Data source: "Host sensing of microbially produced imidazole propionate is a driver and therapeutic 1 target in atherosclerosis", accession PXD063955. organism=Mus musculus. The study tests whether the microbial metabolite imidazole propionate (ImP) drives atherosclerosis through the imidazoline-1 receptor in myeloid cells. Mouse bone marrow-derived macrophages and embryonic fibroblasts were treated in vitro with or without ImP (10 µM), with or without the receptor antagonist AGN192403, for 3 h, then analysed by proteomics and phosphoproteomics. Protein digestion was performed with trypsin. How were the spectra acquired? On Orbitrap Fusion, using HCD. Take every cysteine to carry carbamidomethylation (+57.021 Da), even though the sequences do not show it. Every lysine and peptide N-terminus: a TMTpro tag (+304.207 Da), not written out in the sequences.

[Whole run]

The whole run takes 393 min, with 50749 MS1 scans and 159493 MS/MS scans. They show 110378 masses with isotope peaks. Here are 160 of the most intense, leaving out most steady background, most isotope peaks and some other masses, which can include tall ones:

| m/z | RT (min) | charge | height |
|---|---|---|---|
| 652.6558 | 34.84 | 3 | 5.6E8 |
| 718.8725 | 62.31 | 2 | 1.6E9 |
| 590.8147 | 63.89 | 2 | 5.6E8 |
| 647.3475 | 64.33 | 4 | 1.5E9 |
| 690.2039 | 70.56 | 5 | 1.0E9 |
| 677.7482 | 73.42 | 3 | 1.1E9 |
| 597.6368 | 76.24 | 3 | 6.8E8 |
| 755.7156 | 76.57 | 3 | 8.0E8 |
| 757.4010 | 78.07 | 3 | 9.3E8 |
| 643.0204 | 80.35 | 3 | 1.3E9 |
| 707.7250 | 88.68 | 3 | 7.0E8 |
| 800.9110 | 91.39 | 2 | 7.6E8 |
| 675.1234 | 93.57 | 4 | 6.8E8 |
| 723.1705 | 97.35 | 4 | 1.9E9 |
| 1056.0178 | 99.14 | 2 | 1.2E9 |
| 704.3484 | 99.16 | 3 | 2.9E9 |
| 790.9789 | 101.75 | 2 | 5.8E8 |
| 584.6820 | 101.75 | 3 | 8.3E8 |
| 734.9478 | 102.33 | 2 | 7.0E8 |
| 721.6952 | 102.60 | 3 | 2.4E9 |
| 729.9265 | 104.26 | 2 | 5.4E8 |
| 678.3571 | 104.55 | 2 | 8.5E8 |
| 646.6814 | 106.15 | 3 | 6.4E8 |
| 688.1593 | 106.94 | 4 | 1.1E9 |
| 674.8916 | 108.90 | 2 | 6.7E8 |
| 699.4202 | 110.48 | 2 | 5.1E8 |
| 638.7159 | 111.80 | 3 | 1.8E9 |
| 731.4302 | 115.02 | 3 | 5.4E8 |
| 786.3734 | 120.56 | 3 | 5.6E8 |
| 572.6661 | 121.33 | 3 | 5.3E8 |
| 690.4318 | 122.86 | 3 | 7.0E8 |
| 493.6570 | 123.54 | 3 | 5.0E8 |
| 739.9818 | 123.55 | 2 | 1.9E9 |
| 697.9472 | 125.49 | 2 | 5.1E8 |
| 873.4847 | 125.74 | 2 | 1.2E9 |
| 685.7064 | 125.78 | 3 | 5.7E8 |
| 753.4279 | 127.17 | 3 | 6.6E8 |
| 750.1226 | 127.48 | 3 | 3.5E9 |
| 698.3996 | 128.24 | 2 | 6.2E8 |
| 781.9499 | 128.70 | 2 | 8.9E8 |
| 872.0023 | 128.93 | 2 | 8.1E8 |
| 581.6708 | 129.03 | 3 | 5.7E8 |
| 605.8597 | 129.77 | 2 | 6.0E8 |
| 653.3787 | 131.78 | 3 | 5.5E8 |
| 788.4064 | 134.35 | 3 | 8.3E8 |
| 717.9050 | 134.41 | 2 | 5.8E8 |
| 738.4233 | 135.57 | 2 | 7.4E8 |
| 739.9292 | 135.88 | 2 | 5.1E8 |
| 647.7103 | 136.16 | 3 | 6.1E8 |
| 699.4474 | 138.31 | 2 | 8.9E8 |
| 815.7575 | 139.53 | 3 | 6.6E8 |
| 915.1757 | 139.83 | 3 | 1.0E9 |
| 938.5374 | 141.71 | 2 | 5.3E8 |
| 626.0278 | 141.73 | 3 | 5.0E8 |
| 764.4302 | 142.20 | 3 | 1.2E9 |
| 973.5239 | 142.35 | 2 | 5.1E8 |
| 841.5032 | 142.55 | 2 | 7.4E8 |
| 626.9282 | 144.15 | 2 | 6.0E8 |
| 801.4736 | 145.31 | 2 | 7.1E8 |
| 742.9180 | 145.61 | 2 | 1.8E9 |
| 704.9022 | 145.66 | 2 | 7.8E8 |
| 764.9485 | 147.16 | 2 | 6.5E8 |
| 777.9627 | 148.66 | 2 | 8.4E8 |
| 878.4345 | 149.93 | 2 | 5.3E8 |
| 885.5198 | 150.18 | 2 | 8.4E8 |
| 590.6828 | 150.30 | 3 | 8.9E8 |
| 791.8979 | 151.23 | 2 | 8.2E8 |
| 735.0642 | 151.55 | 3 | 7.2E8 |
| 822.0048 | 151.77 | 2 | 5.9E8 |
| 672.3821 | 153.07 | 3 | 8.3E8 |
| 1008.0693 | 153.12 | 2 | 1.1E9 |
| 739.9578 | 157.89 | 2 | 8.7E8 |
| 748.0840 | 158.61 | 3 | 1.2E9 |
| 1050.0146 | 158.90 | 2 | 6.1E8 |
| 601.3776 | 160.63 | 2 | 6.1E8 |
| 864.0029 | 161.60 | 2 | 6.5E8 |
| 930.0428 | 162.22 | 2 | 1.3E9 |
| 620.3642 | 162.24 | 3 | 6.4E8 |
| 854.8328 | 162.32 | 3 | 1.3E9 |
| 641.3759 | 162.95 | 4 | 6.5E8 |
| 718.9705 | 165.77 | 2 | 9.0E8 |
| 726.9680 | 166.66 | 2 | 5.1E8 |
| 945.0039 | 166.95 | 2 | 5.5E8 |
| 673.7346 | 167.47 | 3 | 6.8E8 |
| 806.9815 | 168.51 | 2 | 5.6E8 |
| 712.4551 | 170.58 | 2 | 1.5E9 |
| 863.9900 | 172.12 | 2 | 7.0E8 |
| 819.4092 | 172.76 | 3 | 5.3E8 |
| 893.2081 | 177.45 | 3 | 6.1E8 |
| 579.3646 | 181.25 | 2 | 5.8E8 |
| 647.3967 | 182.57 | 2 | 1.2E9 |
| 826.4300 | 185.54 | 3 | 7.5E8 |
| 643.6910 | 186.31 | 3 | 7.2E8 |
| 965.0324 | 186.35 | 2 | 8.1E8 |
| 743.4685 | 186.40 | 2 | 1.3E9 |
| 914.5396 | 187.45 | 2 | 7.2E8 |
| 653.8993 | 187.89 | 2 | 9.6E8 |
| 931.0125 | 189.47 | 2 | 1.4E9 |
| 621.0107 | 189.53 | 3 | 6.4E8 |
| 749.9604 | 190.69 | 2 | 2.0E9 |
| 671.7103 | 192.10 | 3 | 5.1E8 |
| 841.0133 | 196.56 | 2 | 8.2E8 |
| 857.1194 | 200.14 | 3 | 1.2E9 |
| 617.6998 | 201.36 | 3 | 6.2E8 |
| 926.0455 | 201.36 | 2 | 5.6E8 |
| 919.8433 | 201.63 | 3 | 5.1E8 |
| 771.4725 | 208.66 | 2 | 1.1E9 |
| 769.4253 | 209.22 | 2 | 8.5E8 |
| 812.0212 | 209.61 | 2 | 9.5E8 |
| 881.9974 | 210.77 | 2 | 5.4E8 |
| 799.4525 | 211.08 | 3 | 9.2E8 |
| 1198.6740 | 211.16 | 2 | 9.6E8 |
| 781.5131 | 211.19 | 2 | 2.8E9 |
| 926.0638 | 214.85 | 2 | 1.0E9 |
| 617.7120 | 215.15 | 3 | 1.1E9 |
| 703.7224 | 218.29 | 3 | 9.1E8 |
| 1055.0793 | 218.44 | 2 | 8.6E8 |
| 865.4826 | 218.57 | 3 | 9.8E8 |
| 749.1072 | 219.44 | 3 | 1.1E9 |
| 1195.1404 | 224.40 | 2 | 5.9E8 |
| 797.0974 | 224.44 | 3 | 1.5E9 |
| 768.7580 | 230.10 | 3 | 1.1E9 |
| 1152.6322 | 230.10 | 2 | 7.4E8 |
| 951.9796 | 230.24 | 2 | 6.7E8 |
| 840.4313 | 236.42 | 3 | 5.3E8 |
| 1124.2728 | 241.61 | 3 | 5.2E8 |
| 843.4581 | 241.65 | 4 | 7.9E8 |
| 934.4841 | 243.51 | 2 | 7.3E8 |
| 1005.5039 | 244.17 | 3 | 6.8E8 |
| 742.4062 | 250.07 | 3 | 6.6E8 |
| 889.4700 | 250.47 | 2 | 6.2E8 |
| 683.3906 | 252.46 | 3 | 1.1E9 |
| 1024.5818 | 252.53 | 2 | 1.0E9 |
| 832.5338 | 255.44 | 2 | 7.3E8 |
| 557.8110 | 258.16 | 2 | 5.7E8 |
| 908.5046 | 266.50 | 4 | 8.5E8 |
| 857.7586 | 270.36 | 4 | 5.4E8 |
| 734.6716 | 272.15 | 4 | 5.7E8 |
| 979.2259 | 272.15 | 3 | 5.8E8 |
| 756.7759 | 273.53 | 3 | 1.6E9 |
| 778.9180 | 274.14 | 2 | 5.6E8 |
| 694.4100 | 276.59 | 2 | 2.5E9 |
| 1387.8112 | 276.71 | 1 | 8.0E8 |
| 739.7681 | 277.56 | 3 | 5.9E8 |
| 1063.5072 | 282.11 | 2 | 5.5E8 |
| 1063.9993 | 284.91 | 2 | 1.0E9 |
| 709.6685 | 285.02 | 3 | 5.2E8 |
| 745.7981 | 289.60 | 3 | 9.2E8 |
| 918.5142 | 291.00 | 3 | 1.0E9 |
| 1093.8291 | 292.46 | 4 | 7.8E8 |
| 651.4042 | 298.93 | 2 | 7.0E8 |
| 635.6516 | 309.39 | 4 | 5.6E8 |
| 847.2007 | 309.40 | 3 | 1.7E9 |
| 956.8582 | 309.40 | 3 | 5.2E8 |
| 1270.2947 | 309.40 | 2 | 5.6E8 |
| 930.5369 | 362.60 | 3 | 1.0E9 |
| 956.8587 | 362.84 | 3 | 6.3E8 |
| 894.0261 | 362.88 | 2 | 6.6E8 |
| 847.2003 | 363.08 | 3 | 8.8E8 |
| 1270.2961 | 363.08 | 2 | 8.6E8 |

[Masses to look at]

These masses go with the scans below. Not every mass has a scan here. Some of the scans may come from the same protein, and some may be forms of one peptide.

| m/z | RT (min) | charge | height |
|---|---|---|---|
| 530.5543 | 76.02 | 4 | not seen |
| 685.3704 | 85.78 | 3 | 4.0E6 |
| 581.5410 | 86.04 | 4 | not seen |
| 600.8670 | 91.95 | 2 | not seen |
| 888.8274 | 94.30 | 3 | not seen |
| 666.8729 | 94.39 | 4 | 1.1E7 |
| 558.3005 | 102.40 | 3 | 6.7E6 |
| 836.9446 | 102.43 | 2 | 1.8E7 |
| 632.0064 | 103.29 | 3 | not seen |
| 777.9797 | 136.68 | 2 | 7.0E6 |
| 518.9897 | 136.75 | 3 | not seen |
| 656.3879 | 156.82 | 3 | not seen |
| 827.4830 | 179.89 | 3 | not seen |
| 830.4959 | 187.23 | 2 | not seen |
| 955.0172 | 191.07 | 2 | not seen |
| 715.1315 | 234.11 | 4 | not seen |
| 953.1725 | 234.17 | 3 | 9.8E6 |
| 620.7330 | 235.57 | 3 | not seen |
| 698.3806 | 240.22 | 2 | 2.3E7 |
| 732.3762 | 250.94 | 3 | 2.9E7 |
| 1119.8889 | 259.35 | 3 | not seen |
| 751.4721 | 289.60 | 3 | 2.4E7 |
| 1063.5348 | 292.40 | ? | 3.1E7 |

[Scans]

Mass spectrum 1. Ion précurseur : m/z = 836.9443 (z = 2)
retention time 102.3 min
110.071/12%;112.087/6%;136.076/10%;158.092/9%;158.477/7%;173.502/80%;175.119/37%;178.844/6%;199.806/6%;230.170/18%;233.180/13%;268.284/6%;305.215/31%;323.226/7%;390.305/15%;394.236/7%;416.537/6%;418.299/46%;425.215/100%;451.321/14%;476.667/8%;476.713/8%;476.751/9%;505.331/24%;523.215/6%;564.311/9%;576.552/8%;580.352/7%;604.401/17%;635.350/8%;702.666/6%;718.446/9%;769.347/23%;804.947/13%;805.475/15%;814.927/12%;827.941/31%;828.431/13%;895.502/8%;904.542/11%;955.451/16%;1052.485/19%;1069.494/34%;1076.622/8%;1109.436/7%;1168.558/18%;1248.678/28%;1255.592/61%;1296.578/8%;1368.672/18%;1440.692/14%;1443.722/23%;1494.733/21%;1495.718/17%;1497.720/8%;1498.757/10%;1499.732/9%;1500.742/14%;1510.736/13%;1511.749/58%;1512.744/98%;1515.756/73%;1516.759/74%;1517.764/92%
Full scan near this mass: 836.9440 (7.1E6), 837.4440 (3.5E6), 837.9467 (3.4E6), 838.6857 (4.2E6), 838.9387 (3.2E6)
Sequences that fit: {"LSVNSVTAGDYSR": "99%"}
Protein: Translin (Tsn, Q62348)
Peaks accounted for:
y1 +R 175.119
y3 +YS 425.215
y7 769.347
y9 +SV 955.451
y10 +N 1069.494
y11 +V 1168.558
y12 +S 1255.592
b1 +L 418.299
b2 +S 505.331
b3 +V 604.401
b4 +N 718.446
b5 +S 805.475
b6 +V 904.542
b8 +TA 1076.622
b10 +GD 1248.678
y1-NH3 158.092
y4-NH3 523.215
a1 390.305
precursor-H2O++ 827.941
precursor-NH3++ 828.431
Imm-R-NH3 112.087
Imm-Y 136.076
tag ion 305.215

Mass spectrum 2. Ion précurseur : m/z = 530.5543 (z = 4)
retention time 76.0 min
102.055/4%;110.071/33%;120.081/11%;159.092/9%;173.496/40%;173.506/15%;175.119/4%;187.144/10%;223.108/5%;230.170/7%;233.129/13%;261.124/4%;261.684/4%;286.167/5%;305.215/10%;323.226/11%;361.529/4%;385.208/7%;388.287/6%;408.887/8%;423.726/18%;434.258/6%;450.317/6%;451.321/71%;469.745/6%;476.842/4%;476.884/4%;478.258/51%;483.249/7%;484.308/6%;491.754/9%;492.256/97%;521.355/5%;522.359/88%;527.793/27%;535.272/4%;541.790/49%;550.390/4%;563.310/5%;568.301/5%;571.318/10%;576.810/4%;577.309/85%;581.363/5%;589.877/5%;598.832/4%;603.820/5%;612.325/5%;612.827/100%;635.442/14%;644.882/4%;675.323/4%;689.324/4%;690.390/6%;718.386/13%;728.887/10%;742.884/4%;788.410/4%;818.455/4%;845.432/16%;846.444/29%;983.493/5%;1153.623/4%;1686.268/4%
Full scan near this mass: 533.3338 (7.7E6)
Sequences that fit: {"EHFQHVAAPYIAK": "99%"}
Protein: Activity-dependent neuroprotector homeobox protein (Adnp, Q9Z103)
Peaks accounted for:
y1 +K 451.321
y2 +A 522.359
y2++ 261.684
y3 +I 635.442
b1 +E 434.258
b2 +H 571.318
b3 +F 718.386
b4 +Q 846.444
b4++ 423.726
b5++ +H 492.256
b6++ +V 541.790
b6+++ 361.529
b7++ +A 577.309
b7+++ 385.208
b8++ +A 612.827
b8+++ 408.887
b10++ +PY 742.884
b5-H2O++ 483.249
b7-H2O++ 568.301
b8-H2O++ 603.820
a3 690.390
a4 818.455
internal PY-CO 233.129
internal PY 261.124
Imm-E 102.055
Imm-H 110.071
Imm-F 120.081
tag ion 305.215

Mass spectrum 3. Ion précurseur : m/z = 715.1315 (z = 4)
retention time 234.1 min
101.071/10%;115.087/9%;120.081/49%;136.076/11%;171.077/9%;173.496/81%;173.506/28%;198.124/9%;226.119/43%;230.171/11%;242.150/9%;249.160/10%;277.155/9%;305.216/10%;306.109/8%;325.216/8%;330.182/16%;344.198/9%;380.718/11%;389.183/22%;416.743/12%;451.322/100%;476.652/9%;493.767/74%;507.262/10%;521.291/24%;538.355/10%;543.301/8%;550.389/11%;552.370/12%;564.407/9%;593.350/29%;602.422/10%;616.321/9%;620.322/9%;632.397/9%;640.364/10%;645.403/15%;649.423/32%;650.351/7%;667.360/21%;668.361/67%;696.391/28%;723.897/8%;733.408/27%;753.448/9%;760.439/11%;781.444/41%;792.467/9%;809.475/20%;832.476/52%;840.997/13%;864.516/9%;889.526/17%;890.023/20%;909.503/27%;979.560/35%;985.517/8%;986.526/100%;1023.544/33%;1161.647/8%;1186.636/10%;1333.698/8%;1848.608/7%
Sequences that fit: {"DTFLQNPQYIFTVPEDGHK": "99%"}
Protein: Calpain-6 (Capn6, O35646)
Peaks accounted for:
y1 +K 451.322
y3 +GH 645.403
y4++ +D 380.718
y6 +PE 986.526
y6++ 493.767
y7++ +V 543.301
y8 +T 1186.636
y9++ +F 667.360
y10++ +I 723.897
b2 +DT 521.291
b3 +F 668.361
b4 +L 781.444
b5 +Q 909.503
b6 +N 1023.544
a3 640.364
a4 753.448
internal PQ-CO 198.124
internal PQ 226.119
internal LQ 242.150
internal YI-CO 249.160
internal YI 277.155
internal PQY 389.183
Imm-Q 101.071
Imm-F 120.081
Imm-Y 136.076
tag ion 305.216

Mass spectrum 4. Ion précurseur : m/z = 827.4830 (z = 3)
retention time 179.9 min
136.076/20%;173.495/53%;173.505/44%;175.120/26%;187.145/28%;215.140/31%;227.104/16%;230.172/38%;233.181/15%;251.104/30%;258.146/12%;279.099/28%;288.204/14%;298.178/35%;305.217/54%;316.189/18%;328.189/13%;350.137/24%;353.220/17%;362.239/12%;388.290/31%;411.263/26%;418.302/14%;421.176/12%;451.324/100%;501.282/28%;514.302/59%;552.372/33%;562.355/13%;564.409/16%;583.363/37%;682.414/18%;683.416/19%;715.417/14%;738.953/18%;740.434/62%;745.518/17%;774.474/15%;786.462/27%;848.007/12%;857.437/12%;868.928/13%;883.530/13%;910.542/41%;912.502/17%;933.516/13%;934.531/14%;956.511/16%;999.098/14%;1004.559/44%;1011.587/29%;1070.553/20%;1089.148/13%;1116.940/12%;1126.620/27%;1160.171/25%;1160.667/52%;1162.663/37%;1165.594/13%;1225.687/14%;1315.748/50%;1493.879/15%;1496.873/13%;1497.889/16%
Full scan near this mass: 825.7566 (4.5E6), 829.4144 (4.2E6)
Sequences that fit: {"GLEEKPTIAFATIPAASR": "99%"}
Protein: Forkhead box protein K1 (Foxk1, P42128)
Peaks accounted for:
y1 +R 175.120
y5 501.282
y7 +TI 715.417
y8 +A 786.462
y9 +F 933.516
y10 +A 1004.559
y13 +PTI 1315.748
b1 +G 362.239
b5++ 583.363
b7++ +PT 682.414
b8++ +I 738.953
b9++ +A 774.474
b10++ +F 848.007
b11++ +A 883.530
internal IPAA 353.220
tag ion 305.217

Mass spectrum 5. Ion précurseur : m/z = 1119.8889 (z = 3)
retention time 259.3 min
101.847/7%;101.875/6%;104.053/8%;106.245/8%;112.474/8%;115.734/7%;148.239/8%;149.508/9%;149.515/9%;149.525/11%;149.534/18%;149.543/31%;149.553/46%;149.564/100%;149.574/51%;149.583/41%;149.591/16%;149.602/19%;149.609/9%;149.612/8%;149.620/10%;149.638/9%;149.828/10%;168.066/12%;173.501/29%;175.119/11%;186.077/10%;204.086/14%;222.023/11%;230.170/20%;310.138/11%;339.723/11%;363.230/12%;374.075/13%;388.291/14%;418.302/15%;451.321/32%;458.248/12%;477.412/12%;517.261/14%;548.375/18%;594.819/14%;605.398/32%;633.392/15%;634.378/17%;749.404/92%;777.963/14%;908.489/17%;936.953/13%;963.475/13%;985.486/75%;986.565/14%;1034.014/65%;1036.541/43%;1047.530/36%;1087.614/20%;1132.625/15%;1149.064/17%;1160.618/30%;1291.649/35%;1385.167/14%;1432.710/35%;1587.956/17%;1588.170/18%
Sequences that fit: {"ESLDPSNLMPPPNQTPSPDQPFTLSTSR": "90%"}
Protein: Holocytochrome c-type synthase (Hccs, P53702)
Peaks accounted for:
y1 +R 175.119
y8 908.489
y9 +Q 1036.541
y13 1432.710
y17++ 936.953
y18++ +P 985.486
y19++ +P 1034.014
b3 +ESL 634.378
b4 +D 749.404
b7 +PSN 1047.530
b8 +L 1160.618
b9 +M 1291.649
a8 1132.625
Imm-M 104.053

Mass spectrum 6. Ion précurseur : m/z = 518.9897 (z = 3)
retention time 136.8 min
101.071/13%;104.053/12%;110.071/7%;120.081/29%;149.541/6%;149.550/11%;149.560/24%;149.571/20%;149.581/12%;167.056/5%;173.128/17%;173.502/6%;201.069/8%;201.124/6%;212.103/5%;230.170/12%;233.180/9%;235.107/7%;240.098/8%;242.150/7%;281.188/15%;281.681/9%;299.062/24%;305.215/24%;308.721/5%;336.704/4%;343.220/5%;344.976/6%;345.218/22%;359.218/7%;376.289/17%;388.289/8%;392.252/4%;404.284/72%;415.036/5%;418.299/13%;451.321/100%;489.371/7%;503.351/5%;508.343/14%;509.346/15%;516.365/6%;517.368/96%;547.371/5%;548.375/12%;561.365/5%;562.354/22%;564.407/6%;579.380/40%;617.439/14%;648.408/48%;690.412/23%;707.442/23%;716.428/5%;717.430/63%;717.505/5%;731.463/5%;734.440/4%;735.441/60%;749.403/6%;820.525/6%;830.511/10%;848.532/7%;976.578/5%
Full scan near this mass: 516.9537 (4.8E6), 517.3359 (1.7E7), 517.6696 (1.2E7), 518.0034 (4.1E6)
Sequences that fit: {"VIMSLQQK": "99%"}
Protein: Calpain-6 (Capn6, O35646)
Peaks accounted for:
y1 +K 451.321
y2 +Q 579.380
y3 +Q 707.442
y4 +L 820.525
b1 +V 404.284
b2 +I 517.368
b3 +M 648.408
b4 +S 735.441
b5 +L 848.532
b6 +Q 976.578
y2-H2O 561.365
y2-NH3 562.354
y2-NH3++ 281.681
y3-NH3 690.412
b4-H2O 717.430
b5-H2O 830.511
a1 376.289
a2 489.371
internal SL-CO 173.128
internal SL 201.124
internal LQ 242.150
Imm-Q 101.071
Imm-M 104.053
tag ion 305.215

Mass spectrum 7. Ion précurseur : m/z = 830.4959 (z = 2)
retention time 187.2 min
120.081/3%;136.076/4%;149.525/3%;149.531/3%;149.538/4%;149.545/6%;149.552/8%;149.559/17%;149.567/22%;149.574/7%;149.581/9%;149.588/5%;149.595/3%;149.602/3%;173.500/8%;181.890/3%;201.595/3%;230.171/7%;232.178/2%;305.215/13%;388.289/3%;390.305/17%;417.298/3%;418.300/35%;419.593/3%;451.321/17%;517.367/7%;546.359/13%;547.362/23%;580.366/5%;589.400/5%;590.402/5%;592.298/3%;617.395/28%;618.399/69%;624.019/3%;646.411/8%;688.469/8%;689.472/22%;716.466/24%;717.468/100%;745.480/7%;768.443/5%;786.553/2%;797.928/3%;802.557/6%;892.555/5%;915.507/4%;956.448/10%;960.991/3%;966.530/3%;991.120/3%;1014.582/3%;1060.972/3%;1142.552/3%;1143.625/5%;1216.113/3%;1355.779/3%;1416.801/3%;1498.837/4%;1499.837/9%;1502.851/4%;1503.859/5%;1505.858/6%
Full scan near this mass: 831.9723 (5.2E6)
Sequences that fit: {"LVEVFSTEK": "99%"}
Protein: Calpain-6 (Capn6, O35646)
Peaks accounted for:
y1 +K 451.321
y2 +E 580.366
y4 +ST 768.443
y5 +F 915.507
y6 +V 1014.582
y7 +E 1143.625
b1 +L 418.300
b2 +V 517.367
b3 +E 646.411
b4 +V 745.480
b5 +F 892.555
a1 390.305
Imm-F 120.081
tag ion 305.215

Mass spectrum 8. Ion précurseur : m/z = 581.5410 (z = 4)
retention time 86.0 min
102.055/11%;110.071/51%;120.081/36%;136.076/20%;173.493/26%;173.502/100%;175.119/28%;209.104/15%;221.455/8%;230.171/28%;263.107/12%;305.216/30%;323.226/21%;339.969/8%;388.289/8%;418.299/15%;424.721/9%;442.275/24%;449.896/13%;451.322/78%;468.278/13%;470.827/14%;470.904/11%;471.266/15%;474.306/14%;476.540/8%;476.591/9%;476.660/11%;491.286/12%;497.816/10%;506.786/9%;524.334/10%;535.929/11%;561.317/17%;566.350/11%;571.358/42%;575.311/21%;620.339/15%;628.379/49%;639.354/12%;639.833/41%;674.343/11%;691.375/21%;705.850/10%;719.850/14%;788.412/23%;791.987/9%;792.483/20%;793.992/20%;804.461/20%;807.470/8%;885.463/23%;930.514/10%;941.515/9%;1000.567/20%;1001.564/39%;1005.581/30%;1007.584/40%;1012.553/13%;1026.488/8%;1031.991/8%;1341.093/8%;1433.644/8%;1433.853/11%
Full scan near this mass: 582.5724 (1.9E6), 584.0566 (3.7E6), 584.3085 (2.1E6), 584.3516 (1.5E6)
Sequences that fit: {"WEALHAHECPCGPSLVR": "99%"}
Protein: Holocytochrome c-type synthase (Hccs, P53702)
Peaks accounted for:
y1 +R 175.119
y4 +SLV 474.306
y5 +P 571.358
y6 +G 628.379
y7 +C 788.412
y8 +P 885.463
b2 +WE 620.339
b3 +A 691.375
b4 +L 804.461
b5 +H 941.515
b5++ 471.266
b6 +A 1012.553
b6++ 506.786
b7++ +H 575.311
b8++ +E 639.833
b9++ +C 719.850
Imm-E 102.055
Imm-H 110.071
tag ion 305.216

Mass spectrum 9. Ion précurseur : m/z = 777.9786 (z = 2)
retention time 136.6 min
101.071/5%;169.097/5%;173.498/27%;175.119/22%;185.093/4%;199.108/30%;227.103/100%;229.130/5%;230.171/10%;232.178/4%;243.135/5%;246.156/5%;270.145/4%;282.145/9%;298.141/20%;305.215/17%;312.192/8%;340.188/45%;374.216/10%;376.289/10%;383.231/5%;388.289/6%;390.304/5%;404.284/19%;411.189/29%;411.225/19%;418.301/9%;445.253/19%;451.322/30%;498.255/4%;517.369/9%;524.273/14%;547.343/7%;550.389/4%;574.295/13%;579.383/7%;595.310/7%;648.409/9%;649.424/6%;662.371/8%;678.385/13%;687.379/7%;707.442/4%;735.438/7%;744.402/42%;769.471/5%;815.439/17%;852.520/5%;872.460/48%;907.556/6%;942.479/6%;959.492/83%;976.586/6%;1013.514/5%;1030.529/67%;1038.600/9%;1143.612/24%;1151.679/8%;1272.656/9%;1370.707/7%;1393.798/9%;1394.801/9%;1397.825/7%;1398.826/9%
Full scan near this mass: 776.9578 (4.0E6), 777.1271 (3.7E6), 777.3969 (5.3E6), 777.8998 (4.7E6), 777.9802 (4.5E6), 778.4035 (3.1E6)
The same neutral mass as scan 6, in a different charge state and at about the same time. The peaks in common include that scan's b1, b2, b3, b4, b6, y1, y2 and y3.
Sequences that fit: {"VIMSLQQK": "90%"}
Protein: Calpain-6 (Capn6, O35646)
Peaks accounted for:
y1 +K 451.322
y2 +Q 579.383
y3 +Q 707.442
y5 +SL 907.556
y6 +M 1038.600
y7 +I 1151.679
b1 +V 404.284
b2 +I 517.369
b3 +M 648.409
b4 +S 735.438
b6 +LQ 976.586
a1 376.289
precursor-NH3++ 769.471
Imm-Q 101.071
tag ion 305.215

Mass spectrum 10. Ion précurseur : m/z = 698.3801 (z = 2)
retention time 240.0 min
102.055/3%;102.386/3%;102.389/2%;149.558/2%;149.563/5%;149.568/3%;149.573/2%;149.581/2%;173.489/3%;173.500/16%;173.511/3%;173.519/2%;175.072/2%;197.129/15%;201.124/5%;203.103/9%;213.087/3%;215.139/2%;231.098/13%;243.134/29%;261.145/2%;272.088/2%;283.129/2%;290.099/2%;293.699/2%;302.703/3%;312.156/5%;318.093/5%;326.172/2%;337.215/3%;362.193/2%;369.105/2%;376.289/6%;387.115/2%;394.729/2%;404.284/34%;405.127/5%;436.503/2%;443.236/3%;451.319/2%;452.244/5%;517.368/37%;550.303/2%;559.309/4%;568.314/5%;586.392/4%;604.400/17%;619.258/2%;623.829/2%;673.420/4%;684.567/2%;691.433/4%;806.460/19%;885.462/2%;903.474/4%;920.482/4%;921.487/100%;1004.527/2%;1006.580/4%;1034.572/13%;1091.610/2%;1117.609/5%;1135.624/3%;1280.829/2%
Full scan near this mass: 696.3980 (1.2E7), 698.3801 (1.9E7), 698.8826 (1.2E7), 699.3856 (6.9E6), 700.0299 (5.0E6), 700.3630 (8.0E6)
Sequences that fit: {"VISSDDLTEL": "99%"}
Protein: Calpain-6 (Capn6, O35646)
Peaks accounted for:
y2 +EL 261.145
y3 +T 362.193
b1 +V 404.284
b2 +I 517.368
b3 +S 604.400
b4 +S 691.433
b5 +D 806.460
b6 +D 921.487
b7 +L 1034.572
b8 +T 1135.624
y2-H2O 243.134
b3-H2O 586.392
b4-H2O 673.420
b6-H2O 903.474
b8-H2O 1117.609
a1 376.289
a7 1006.580
internal SS 175.072
internal LT-H2O 197.129
internal IS 201.124
internal TE-CO 203.103
internal TE-H2O 213.087
internal LT 215.139
internal TE 231.098
internal SSD-H2O 272.088
internal SSD 290.099
internal SDD 318.093
internal SSDD 405.127
Imm-E 102.055

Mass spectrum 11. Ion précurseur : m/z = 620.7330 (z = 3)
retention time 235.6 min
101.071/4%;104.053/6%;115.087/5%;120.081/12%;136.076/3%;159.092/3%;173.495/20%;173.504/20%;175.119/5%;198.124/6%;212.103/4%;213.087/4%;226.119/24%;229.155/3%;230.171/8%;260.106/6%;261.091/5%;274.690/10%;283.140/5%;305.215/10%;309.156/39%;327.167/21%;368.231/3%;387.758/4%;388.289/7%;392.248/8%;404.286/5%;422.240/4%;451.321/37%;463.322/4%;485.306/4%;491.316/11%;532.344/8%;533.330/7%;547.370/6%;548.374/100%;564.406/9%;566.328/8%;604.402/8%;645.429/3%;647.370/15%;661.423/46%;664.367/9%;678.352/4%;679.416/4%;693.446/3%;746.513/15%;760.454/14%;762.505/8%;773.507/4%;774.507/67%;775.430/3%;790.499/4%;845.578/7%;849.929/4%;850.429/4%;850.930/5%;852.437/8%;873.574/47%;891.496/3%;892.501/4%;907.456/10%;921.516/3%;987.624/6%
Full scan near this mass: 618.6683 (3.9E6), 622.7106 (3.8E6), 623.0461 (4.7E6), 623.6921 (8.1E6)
Sequences that fit: {"SVLGLVPQTLPK": "99%"}
Protein: Zinc finger protein 687 (Znf687, Q9D2D7)
Peaks accounted for:
y1 +K 451.321
y2 +P 548.374
y2++ 274.690
y4 +TL 762.505
y6 +PQ 987.624
b1 +S 392.248
b2 +V 491.316
b3 +L 604.402
b4 +G 661.423
b5 +L 774.507
b6 +V 873.574
y6-H2O++ 485.306
a2 463.322
a5 746.513
a6 845.578
internal PQ-CO 198.124
internal PQ 226.119
internal PQT-H2O 309.156
internal PQT 327.167
Imm-Q 101.071
tag ion 305.215

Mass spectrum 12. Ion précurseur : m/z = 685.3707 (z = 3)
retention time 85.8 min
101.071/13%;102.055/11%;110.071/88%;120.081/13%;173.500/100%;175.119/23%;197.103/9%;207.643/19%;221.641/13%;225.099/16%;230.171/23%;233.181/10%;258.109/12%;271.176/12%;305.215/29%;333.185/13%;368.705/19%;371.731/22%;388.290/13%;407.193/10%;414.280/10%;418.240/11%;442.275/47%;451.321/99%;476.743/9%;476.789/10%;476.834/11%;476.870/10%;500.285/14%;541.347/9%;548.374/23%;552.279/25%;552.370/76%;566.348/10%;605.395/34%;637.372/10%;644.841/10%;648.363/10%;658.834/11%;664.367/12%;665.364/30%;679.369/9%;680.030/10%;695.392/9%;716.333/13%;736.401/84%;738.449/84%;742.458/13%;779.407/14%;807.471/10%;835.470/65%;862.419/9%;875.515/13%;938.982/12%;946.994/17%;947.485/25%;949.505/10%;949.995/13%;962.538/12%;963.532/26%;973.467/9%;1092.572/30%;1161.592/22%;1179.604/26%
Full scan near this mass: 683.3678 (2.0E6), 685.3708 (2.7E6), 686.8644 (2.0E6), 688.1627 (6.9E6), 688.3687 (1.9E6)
Sequences that fit: {"SCLAVQESHWTK": "99%"}
Protein: Calpain-6 (Capn6, O35646)
Peaks accounted for:
y1 +K 451.321
y2 +T 552.370
y3 +W 738.449
y4 +H 875.515
y5 +S 962.538
b2 +SC 552.279
b3 +L 665.364
b4 +A 736.401
b5 +V 835.470
b6 +Q 963.532
b7 +E 1092.572
b8 +S 1179.604
b9++ +H 658.834
b8-H2O 1161.592
a3 637.372
a5 807.471
precursor-H2O+++ 679.369
internal SH-CO 197.103
internal SH 225.099
internal QE 258.109
Imm-Q 101.071
Imm-E 102.055
Imm-H 110.071
tag ion 305.215

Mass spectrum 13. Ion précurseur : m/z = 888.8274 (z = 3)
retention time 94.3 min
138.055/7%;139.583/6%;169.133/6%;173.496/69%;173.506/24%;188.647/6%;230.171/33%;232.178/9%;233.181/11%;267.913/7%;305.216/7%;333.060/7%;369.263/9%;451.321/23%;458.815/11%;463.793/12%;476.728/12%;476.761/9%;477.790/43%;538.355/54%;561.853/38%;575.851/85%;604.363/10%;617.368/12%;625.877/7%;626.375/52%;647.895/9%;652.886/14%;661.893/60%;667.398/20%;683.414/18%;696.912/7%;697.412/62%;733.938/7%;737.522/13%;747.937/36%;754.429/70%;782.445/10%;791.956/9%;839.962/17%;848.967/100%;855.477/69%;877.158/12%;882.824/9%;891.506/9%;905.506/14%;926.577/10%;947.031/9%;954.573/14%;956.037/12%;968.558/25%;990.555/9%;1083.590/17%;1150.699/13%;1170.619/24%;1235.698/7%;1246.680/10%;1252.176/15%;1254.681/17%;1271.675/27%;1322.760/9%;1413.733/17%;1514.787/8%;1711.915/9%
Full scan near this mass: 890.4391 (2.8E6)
Sequences that fit: {"KGCPVTAATSDLTSESK": "99%"}
Protein: Holocytochrome c-type synthase (Hccs, P53702)
Peaks accounted for:
y1 +K 451.321
y2 +S 538.355
y3 +E 667.398
y4 +S 754.429
y5 +T 855.477
y6 +L 968.558
y7 +D 1083.590
y8 +S 1170.619
y9 +T 1271.675
y11 +AA 1413.733
y12 +T 1514.787
b1 +K 737.522
b1++ 369.263
b3 +GC 954.573
b3++ 477.790
b5 +PV 1150.699
b5++ 575.851
b6++ +T 626.375
b7++ +A 661.893
b8++ +A 697.412
b9++ +T 747.937
b11++ +SD 848.967
b12++ +L 905.506
b13++ +T 956.037
b6-H2O++ 617.368
b7-H2O++ 652.886
b10-H2O++ 782.445
b11-H2O++ 839.962
b13-H2O++ 947.031
a3 926.577
precursor-H2O+++ 882.824
tag ion 305.216

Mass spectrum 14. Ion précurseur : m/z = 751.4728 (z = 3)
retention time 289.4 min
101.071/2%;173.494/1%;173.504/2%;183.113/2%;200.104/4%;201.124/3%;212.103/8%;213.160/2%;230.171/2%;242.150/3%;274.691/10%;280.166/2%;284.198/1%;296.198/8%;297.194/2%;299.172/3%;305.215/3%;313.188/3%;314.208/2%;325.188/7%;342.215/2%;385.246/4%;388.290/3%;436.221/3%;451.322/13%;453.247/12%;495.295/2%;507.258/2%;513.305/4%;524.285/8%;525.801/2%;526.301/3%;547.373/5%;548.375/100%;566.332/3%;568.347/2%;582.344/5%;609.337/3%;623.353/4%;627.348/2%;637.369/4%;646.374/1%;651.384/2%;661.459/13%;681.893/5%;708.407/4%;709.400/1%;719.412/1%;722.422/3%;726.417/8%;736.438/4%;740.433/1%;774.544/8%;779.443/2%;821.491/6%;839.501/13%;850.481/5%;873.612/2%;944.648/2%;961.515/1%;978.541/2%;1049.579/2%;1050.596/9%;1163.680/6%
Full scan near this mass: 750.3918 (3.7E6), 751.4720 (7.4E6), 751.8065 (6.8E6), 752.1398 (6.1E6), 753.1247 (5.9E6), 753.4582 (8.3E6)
Sequences that fit: unassigned

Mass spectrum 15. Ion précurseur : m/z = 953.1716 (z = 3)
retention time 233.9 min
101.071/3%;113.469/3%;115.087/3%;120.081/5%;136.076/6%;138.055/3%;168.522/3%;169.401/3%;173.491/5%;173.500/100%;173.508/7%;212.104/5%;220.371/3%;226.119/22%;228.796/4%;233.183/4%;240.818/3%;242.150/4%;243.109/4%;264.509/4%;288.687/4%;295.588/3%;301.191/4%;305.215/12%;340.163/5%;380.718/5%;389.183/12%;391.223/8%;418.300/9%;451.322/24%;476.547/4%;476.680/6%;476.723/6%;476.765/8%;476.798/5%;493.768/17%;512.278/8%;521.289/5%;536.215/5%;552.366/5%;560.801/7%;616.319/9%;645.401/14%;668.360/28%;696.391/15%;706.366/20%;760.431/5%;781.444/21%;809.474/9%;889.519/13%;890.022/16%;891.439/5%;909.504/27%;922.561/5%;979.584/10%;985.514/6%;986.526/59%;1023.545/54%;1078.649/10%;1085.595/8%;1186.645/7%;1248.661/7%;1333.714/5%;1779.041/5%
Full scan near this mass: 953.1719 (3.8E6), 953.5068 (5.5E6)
Same neutral mass as scan 3, in a different charge state and at about the same time. The peaks in common include scan 3's b5, b6, y1, y3, y4++, y6, y6++ and y8.
Sequences that fit: {"DTFLQNPQYIFTVPEDGHK": "99%"}
Protein: Calpain-6 (Capn6, O35646)
Peaks accounted for:
y1 +K 451.322
y3 +GH 645.401
y4 +D 760.431
y4++ 380.718
y6 +PE 986.526
y6++ 493.768
y7 +V 1085.595
y8 +T 1186.645
y9 +F 1333.714
b2 +DT 521.289
b3 +F 668.360
b4 +L 781.444
b5 +Q 909.504
b6 +N 1023.545
b8 +PQ 1248.661
internal NP 212.104
internal PQ 226.119
internal LQ 242.150
internal QN 243.109
internal QNP 340.163
internal PQY 389.183
internal PEDGH 536.215
Imm-Q 101.071
Imm-F 120.081
Imm-Y 136.076
tag ion 305.215

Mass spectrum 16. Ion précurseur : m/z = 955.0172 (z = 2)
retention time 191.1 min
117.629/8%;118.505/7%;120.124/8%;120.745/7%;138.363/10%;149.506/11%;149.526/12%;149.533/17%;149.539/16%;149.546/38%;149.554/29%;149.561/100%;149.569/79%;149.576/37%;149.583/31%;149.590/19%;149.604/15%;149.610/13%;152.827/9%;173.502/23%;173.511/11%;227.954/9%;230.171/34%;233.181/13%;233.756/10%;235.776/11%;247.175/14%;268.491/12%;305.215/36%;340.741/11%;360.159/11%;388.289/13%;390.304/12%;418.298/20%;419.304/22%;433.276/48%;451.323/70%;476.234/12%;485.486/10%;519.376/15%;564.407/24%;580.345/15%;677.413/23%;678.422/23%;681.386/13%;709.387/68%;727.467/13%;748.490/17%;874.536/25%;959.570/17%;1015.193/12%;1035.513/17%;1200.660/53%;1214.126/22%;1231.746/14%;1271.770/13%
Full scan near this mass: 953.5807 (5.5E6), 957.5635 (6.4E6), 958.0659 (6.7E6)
Sequences that fit: {"QFEPNDFYLK": "99%"}
Protein: Activity-dependent neuroprotector homeobox protein (Adnp, Q9Z103)
Peaks accounted for:
y1 +K 451.323
y2 +L 564.407
y3 +Y 727.467
y4 +F 874.536
y7 +PND 1200.660
b1 +Q 433.276
b2 +F 580.345
b3 +E 709.387
b6 +PND 1035.513
a3 681.386
tag ion 305.215

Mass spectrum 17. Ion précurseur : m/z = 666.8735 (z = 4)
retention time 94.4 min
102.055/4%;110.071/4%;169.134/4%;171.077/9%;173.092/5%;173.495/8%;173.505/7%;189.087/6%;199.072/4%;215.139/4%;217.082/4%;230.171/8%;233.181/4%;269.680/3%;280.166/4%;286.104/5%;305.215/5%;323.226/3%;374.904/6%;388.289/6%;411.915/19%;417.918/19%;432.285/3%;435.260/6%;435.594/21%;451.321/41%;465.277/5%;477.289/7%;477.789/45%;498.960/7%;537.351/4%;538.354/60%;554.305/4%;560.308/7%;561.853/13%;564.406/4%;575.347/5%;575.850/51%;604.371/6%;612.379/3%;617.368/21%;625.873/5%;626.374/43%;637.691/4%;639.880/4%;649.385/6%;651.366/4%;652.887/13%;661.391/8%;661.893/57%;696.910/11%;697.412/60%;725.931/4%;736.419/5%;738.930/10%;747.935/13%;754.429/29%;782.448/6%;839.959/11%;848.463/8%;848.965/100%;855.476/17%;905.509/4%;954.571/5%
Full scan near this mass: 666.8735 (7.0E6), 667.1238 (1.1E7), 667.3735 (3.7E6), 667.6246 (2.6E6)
Same neutral mass as scan 13, at another charge and at about the same time. Recurring here: scan 13's b8++, b9++, b11++, b12++, y1, y2, y4 and y5.
Sequences that fit: {"KGCPVTAATSDLTSESK": "99%"}
Protein: Holocytochrome c-type synthase (Hccs, P53702)
Peaks accounted for:
y1 +K 451.321
y2 +S 538.354
y2++ 269.680
y4 +SE 754.429
y5 +T 855.476
b3 +KGC 954.571
b3++ 477.789
b5++ +PV 575.850
b6++ +T 626.374
b7++ +A 661.893
b8++ +A 697.412
b9++ +T 747.935
b11++ +SD 848.965
b12++ +L 905.509
y3-H2O 649.385
y4-H2O 736.419
b6-H2O++ 617.368
b7-H2O++ 652.887
b9-H2O++ 738.930
b10-H2O++ 782.448
b11-H2O++ 839.959
internal TS-H2O 171.077
internal TA 173.092
internal TS 189.087
internal SE-H2O 199.072
internal LT 215.139
internal SE 217.082
Imm-E 102.055
tag ion 305.215

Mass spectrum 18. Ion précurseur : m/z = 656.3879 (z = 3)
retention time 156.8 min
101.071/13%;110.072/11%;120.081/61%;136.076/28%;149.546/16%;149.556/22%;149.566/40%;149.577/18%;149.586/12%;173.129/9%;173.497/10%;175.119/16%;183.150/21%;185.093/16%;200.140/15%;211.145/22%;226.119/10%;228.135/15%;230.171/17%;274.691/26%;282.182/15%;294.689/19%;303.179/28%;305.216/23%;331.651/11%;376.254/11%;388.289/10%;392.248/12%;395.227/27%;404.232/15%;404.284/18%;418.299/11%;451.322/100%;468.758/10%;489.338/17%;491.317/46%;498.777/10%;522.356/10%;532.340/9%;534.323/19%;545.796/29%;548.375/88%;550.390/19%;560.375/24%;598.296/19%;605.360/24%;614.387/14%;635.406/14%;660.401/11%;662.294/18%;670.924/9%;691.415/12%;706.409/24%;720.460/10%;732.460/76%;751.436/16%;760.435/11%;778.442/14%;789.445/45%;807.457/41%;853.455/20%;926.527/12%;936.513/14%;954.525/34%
Sequences that fit: {"VSSQTFPLAPSPK": "99%"}
Protein: ATP synthase F(0) complex subunit 8 (Mtatp8, P03930)
Peaks accounted for:
y1 +K 451.322
y2 +P 548.375
y2++ 274.691
y3 +S 635.406
y4 +P 732.460
b1 +V 404.284
b2 +S 491.317
b4 +SQ 706.409
b5 +T 807.457
b6 +F 954.525
b5-H2O 789.445
b6-H2O 936.513
a6 926.527
internal PL-CO 183.150
internal PS 185.093
internal PL 211.145
internal PLA 282.182
Imm-Q 101.071
Imm-F 120.081
tag ion 305.216

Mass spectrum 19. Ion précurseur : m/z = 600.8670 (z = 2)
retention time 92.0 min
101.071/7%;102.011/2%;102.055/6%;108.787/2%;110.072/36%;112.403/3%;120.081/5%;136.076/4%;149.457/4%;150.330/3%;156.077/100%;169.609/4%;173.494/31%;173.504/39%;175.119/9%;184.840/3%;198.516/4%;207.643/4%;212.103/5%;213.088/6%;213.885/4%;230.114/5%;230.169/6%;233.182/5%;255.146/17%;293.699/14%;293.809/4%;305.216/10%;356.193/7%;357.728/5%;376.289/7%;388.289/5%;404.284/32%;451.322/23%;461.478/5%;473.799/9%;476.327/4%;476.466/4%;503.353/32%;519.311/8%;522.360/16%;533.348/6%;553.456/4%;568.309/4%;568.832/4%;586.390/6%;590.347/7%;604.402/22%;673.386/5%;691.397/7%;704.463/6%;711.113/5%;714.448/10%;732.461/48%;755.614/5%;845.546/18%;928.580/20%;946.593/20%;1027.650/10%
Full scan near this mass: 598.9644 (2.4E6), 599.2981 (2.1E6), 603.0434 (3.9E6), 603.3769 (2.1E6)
Sequences that fit: {"VVTQITVH": "99%"}
Protein: Calpain-6 (Capn6, O35646)
Peaks accounted for:
y1 +H 156.077
y2 +V 255.146
y3 +T 356.193
b1 +V 404.284
b2 +V 503.353
b3 +T 604.402
b4 +Q 732.461
b5 +I 845.546
b6 +T 946.593
b3-H2O 586.390
b4-H2O 714.448
b6-H2O 928.580
b7-H2O 1027.650
a1 376.289
a4 704.463
internal TQ-H2O 212.103
internal TQ 230.114
Imm-Q 101.071
Imm-H 110.072
tag ion 305.216

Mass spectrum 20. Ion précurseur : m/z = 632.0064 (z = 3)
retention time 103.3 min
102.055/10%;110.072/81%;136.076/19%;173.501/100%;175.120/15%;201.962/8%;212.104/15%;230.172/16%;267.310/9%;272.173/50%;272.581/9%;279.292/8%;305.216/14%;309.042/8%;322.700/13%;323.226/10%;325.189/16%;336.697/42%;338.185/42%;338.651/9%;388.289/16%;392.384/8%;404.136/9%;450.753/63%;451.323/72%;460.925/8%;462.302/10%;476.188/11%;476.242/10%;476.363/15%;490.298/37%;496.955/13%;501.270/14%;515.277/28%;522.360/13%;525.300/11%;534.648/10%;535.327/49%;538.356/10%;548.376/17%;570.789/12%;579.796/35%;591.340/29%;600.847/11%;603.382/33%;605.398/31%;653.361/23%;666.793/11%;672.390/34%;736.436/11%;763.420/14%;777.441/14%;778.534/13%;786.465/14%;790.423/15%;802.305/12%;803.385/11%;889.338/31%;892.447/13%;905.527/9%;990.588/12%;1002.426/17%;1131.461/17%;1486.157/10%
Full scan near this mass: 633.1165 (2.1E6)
Sequences that fit: {"MVHIDEEMGPK": "99%"}
Protein: Activity-dependent neuroprotector homeobox protein (Adnp, Q9Z103)
Peaks accounted for:
y1 +K 451.323
y2 +P 548.376
y3 +G 605.398
y4 +M 736.436
b2 +MV 535.327
b3 +H 672.390
b3++ 336.697
b5++ +ID 450.753
b6++ +E 515.277
b7++ +E 579.796
b7-H2O++ 570.789
Imm-E 102.055
Imm-H 110.072
tag ion 305.216

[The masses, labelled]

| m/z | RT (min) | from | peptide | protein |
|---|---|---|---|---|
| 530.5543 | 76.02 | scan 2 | EHFQHVAAPYIAK | Adnp |
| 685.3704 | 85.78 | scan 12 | SCLAVQESHWTK | Capn6 |
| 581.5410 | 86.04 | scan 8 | WEALHAHECPCGPSLVR | Hccs |
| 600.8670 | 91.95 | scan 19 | VVTQITVH | Capn6 |
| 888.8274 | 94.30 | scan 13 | KGCPVTAATSDLTSESK | Hccs |
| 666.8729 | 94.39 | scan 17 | KGCPVTAATSDLTSESK | Hccs |
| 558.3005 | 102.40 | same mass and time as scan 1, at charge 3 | LSVNSVTAGDYSR | Tsn |
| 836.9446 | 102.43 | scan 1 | LSVNSVTAGDYSR | Tsn |
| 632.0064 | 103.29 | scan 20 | MVHIDEEMGPK | Adnp |
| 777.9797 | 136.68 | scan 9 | VIMSLQQK | Capn6 |
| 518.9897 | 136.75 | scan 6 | VIMSLQQK | Capn6 |
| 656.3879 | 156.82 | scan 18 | VSSQTFPLAPSPK | Mtatp8 |
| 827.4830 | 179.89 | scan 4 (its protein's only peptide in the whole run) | GLEEKPTIAFATIPAASR | Foxk1 (rests on one peptide) |
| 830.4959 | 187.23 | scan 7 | LVEVFSTEK | Capn6 |
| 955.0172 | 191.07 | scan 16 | QFEPNDFYLK | Adnp |
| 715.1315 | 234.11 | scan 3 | DTFLQNPQYIFTVPEDGHK | Capn6 |
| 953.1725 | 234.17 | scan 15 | DTFLQNPQYIFTVPEDGHK | Capn6 |
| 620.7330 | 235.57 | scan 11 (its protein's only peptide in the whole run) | SVLGLVPQTLPK | Znf687 (rests on one peptide) |
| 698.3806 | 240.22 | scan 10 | VISSDDLTEL | Capn6 |
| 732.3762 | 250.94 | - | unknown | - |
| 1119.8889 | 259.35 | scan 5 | ESLDPSNLMPPPNQTPSPDQPFTLSTSR | Hccs |
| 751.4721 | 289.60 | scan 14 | unknown | - |
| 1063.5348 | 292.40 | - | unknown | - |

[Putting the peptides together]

- Scans 2, 16 and 20: 3 peptides of Activity-dependent neuroprotector homeobox protein (Adnp, Q9Z103). These scans cover residues 40-49, 187-199 and 532-542 of its 1108 residues.
- Scans 3, 6, 7, 9, 10, 12, 15 and 19: 6 peptides of Calpain-6 (Capn6, O35646). These scans cover residues 88-99, 268-276, 379-405, 516-523 and 632-641 of its 641 residues.
- Scans 5, 8, 13 and 17: 3 peptides of Holocytochrome c-type synthase (Hccs, P53702). These scans cover residues 37-53, 81-108 and 172-188 of its 272 residues.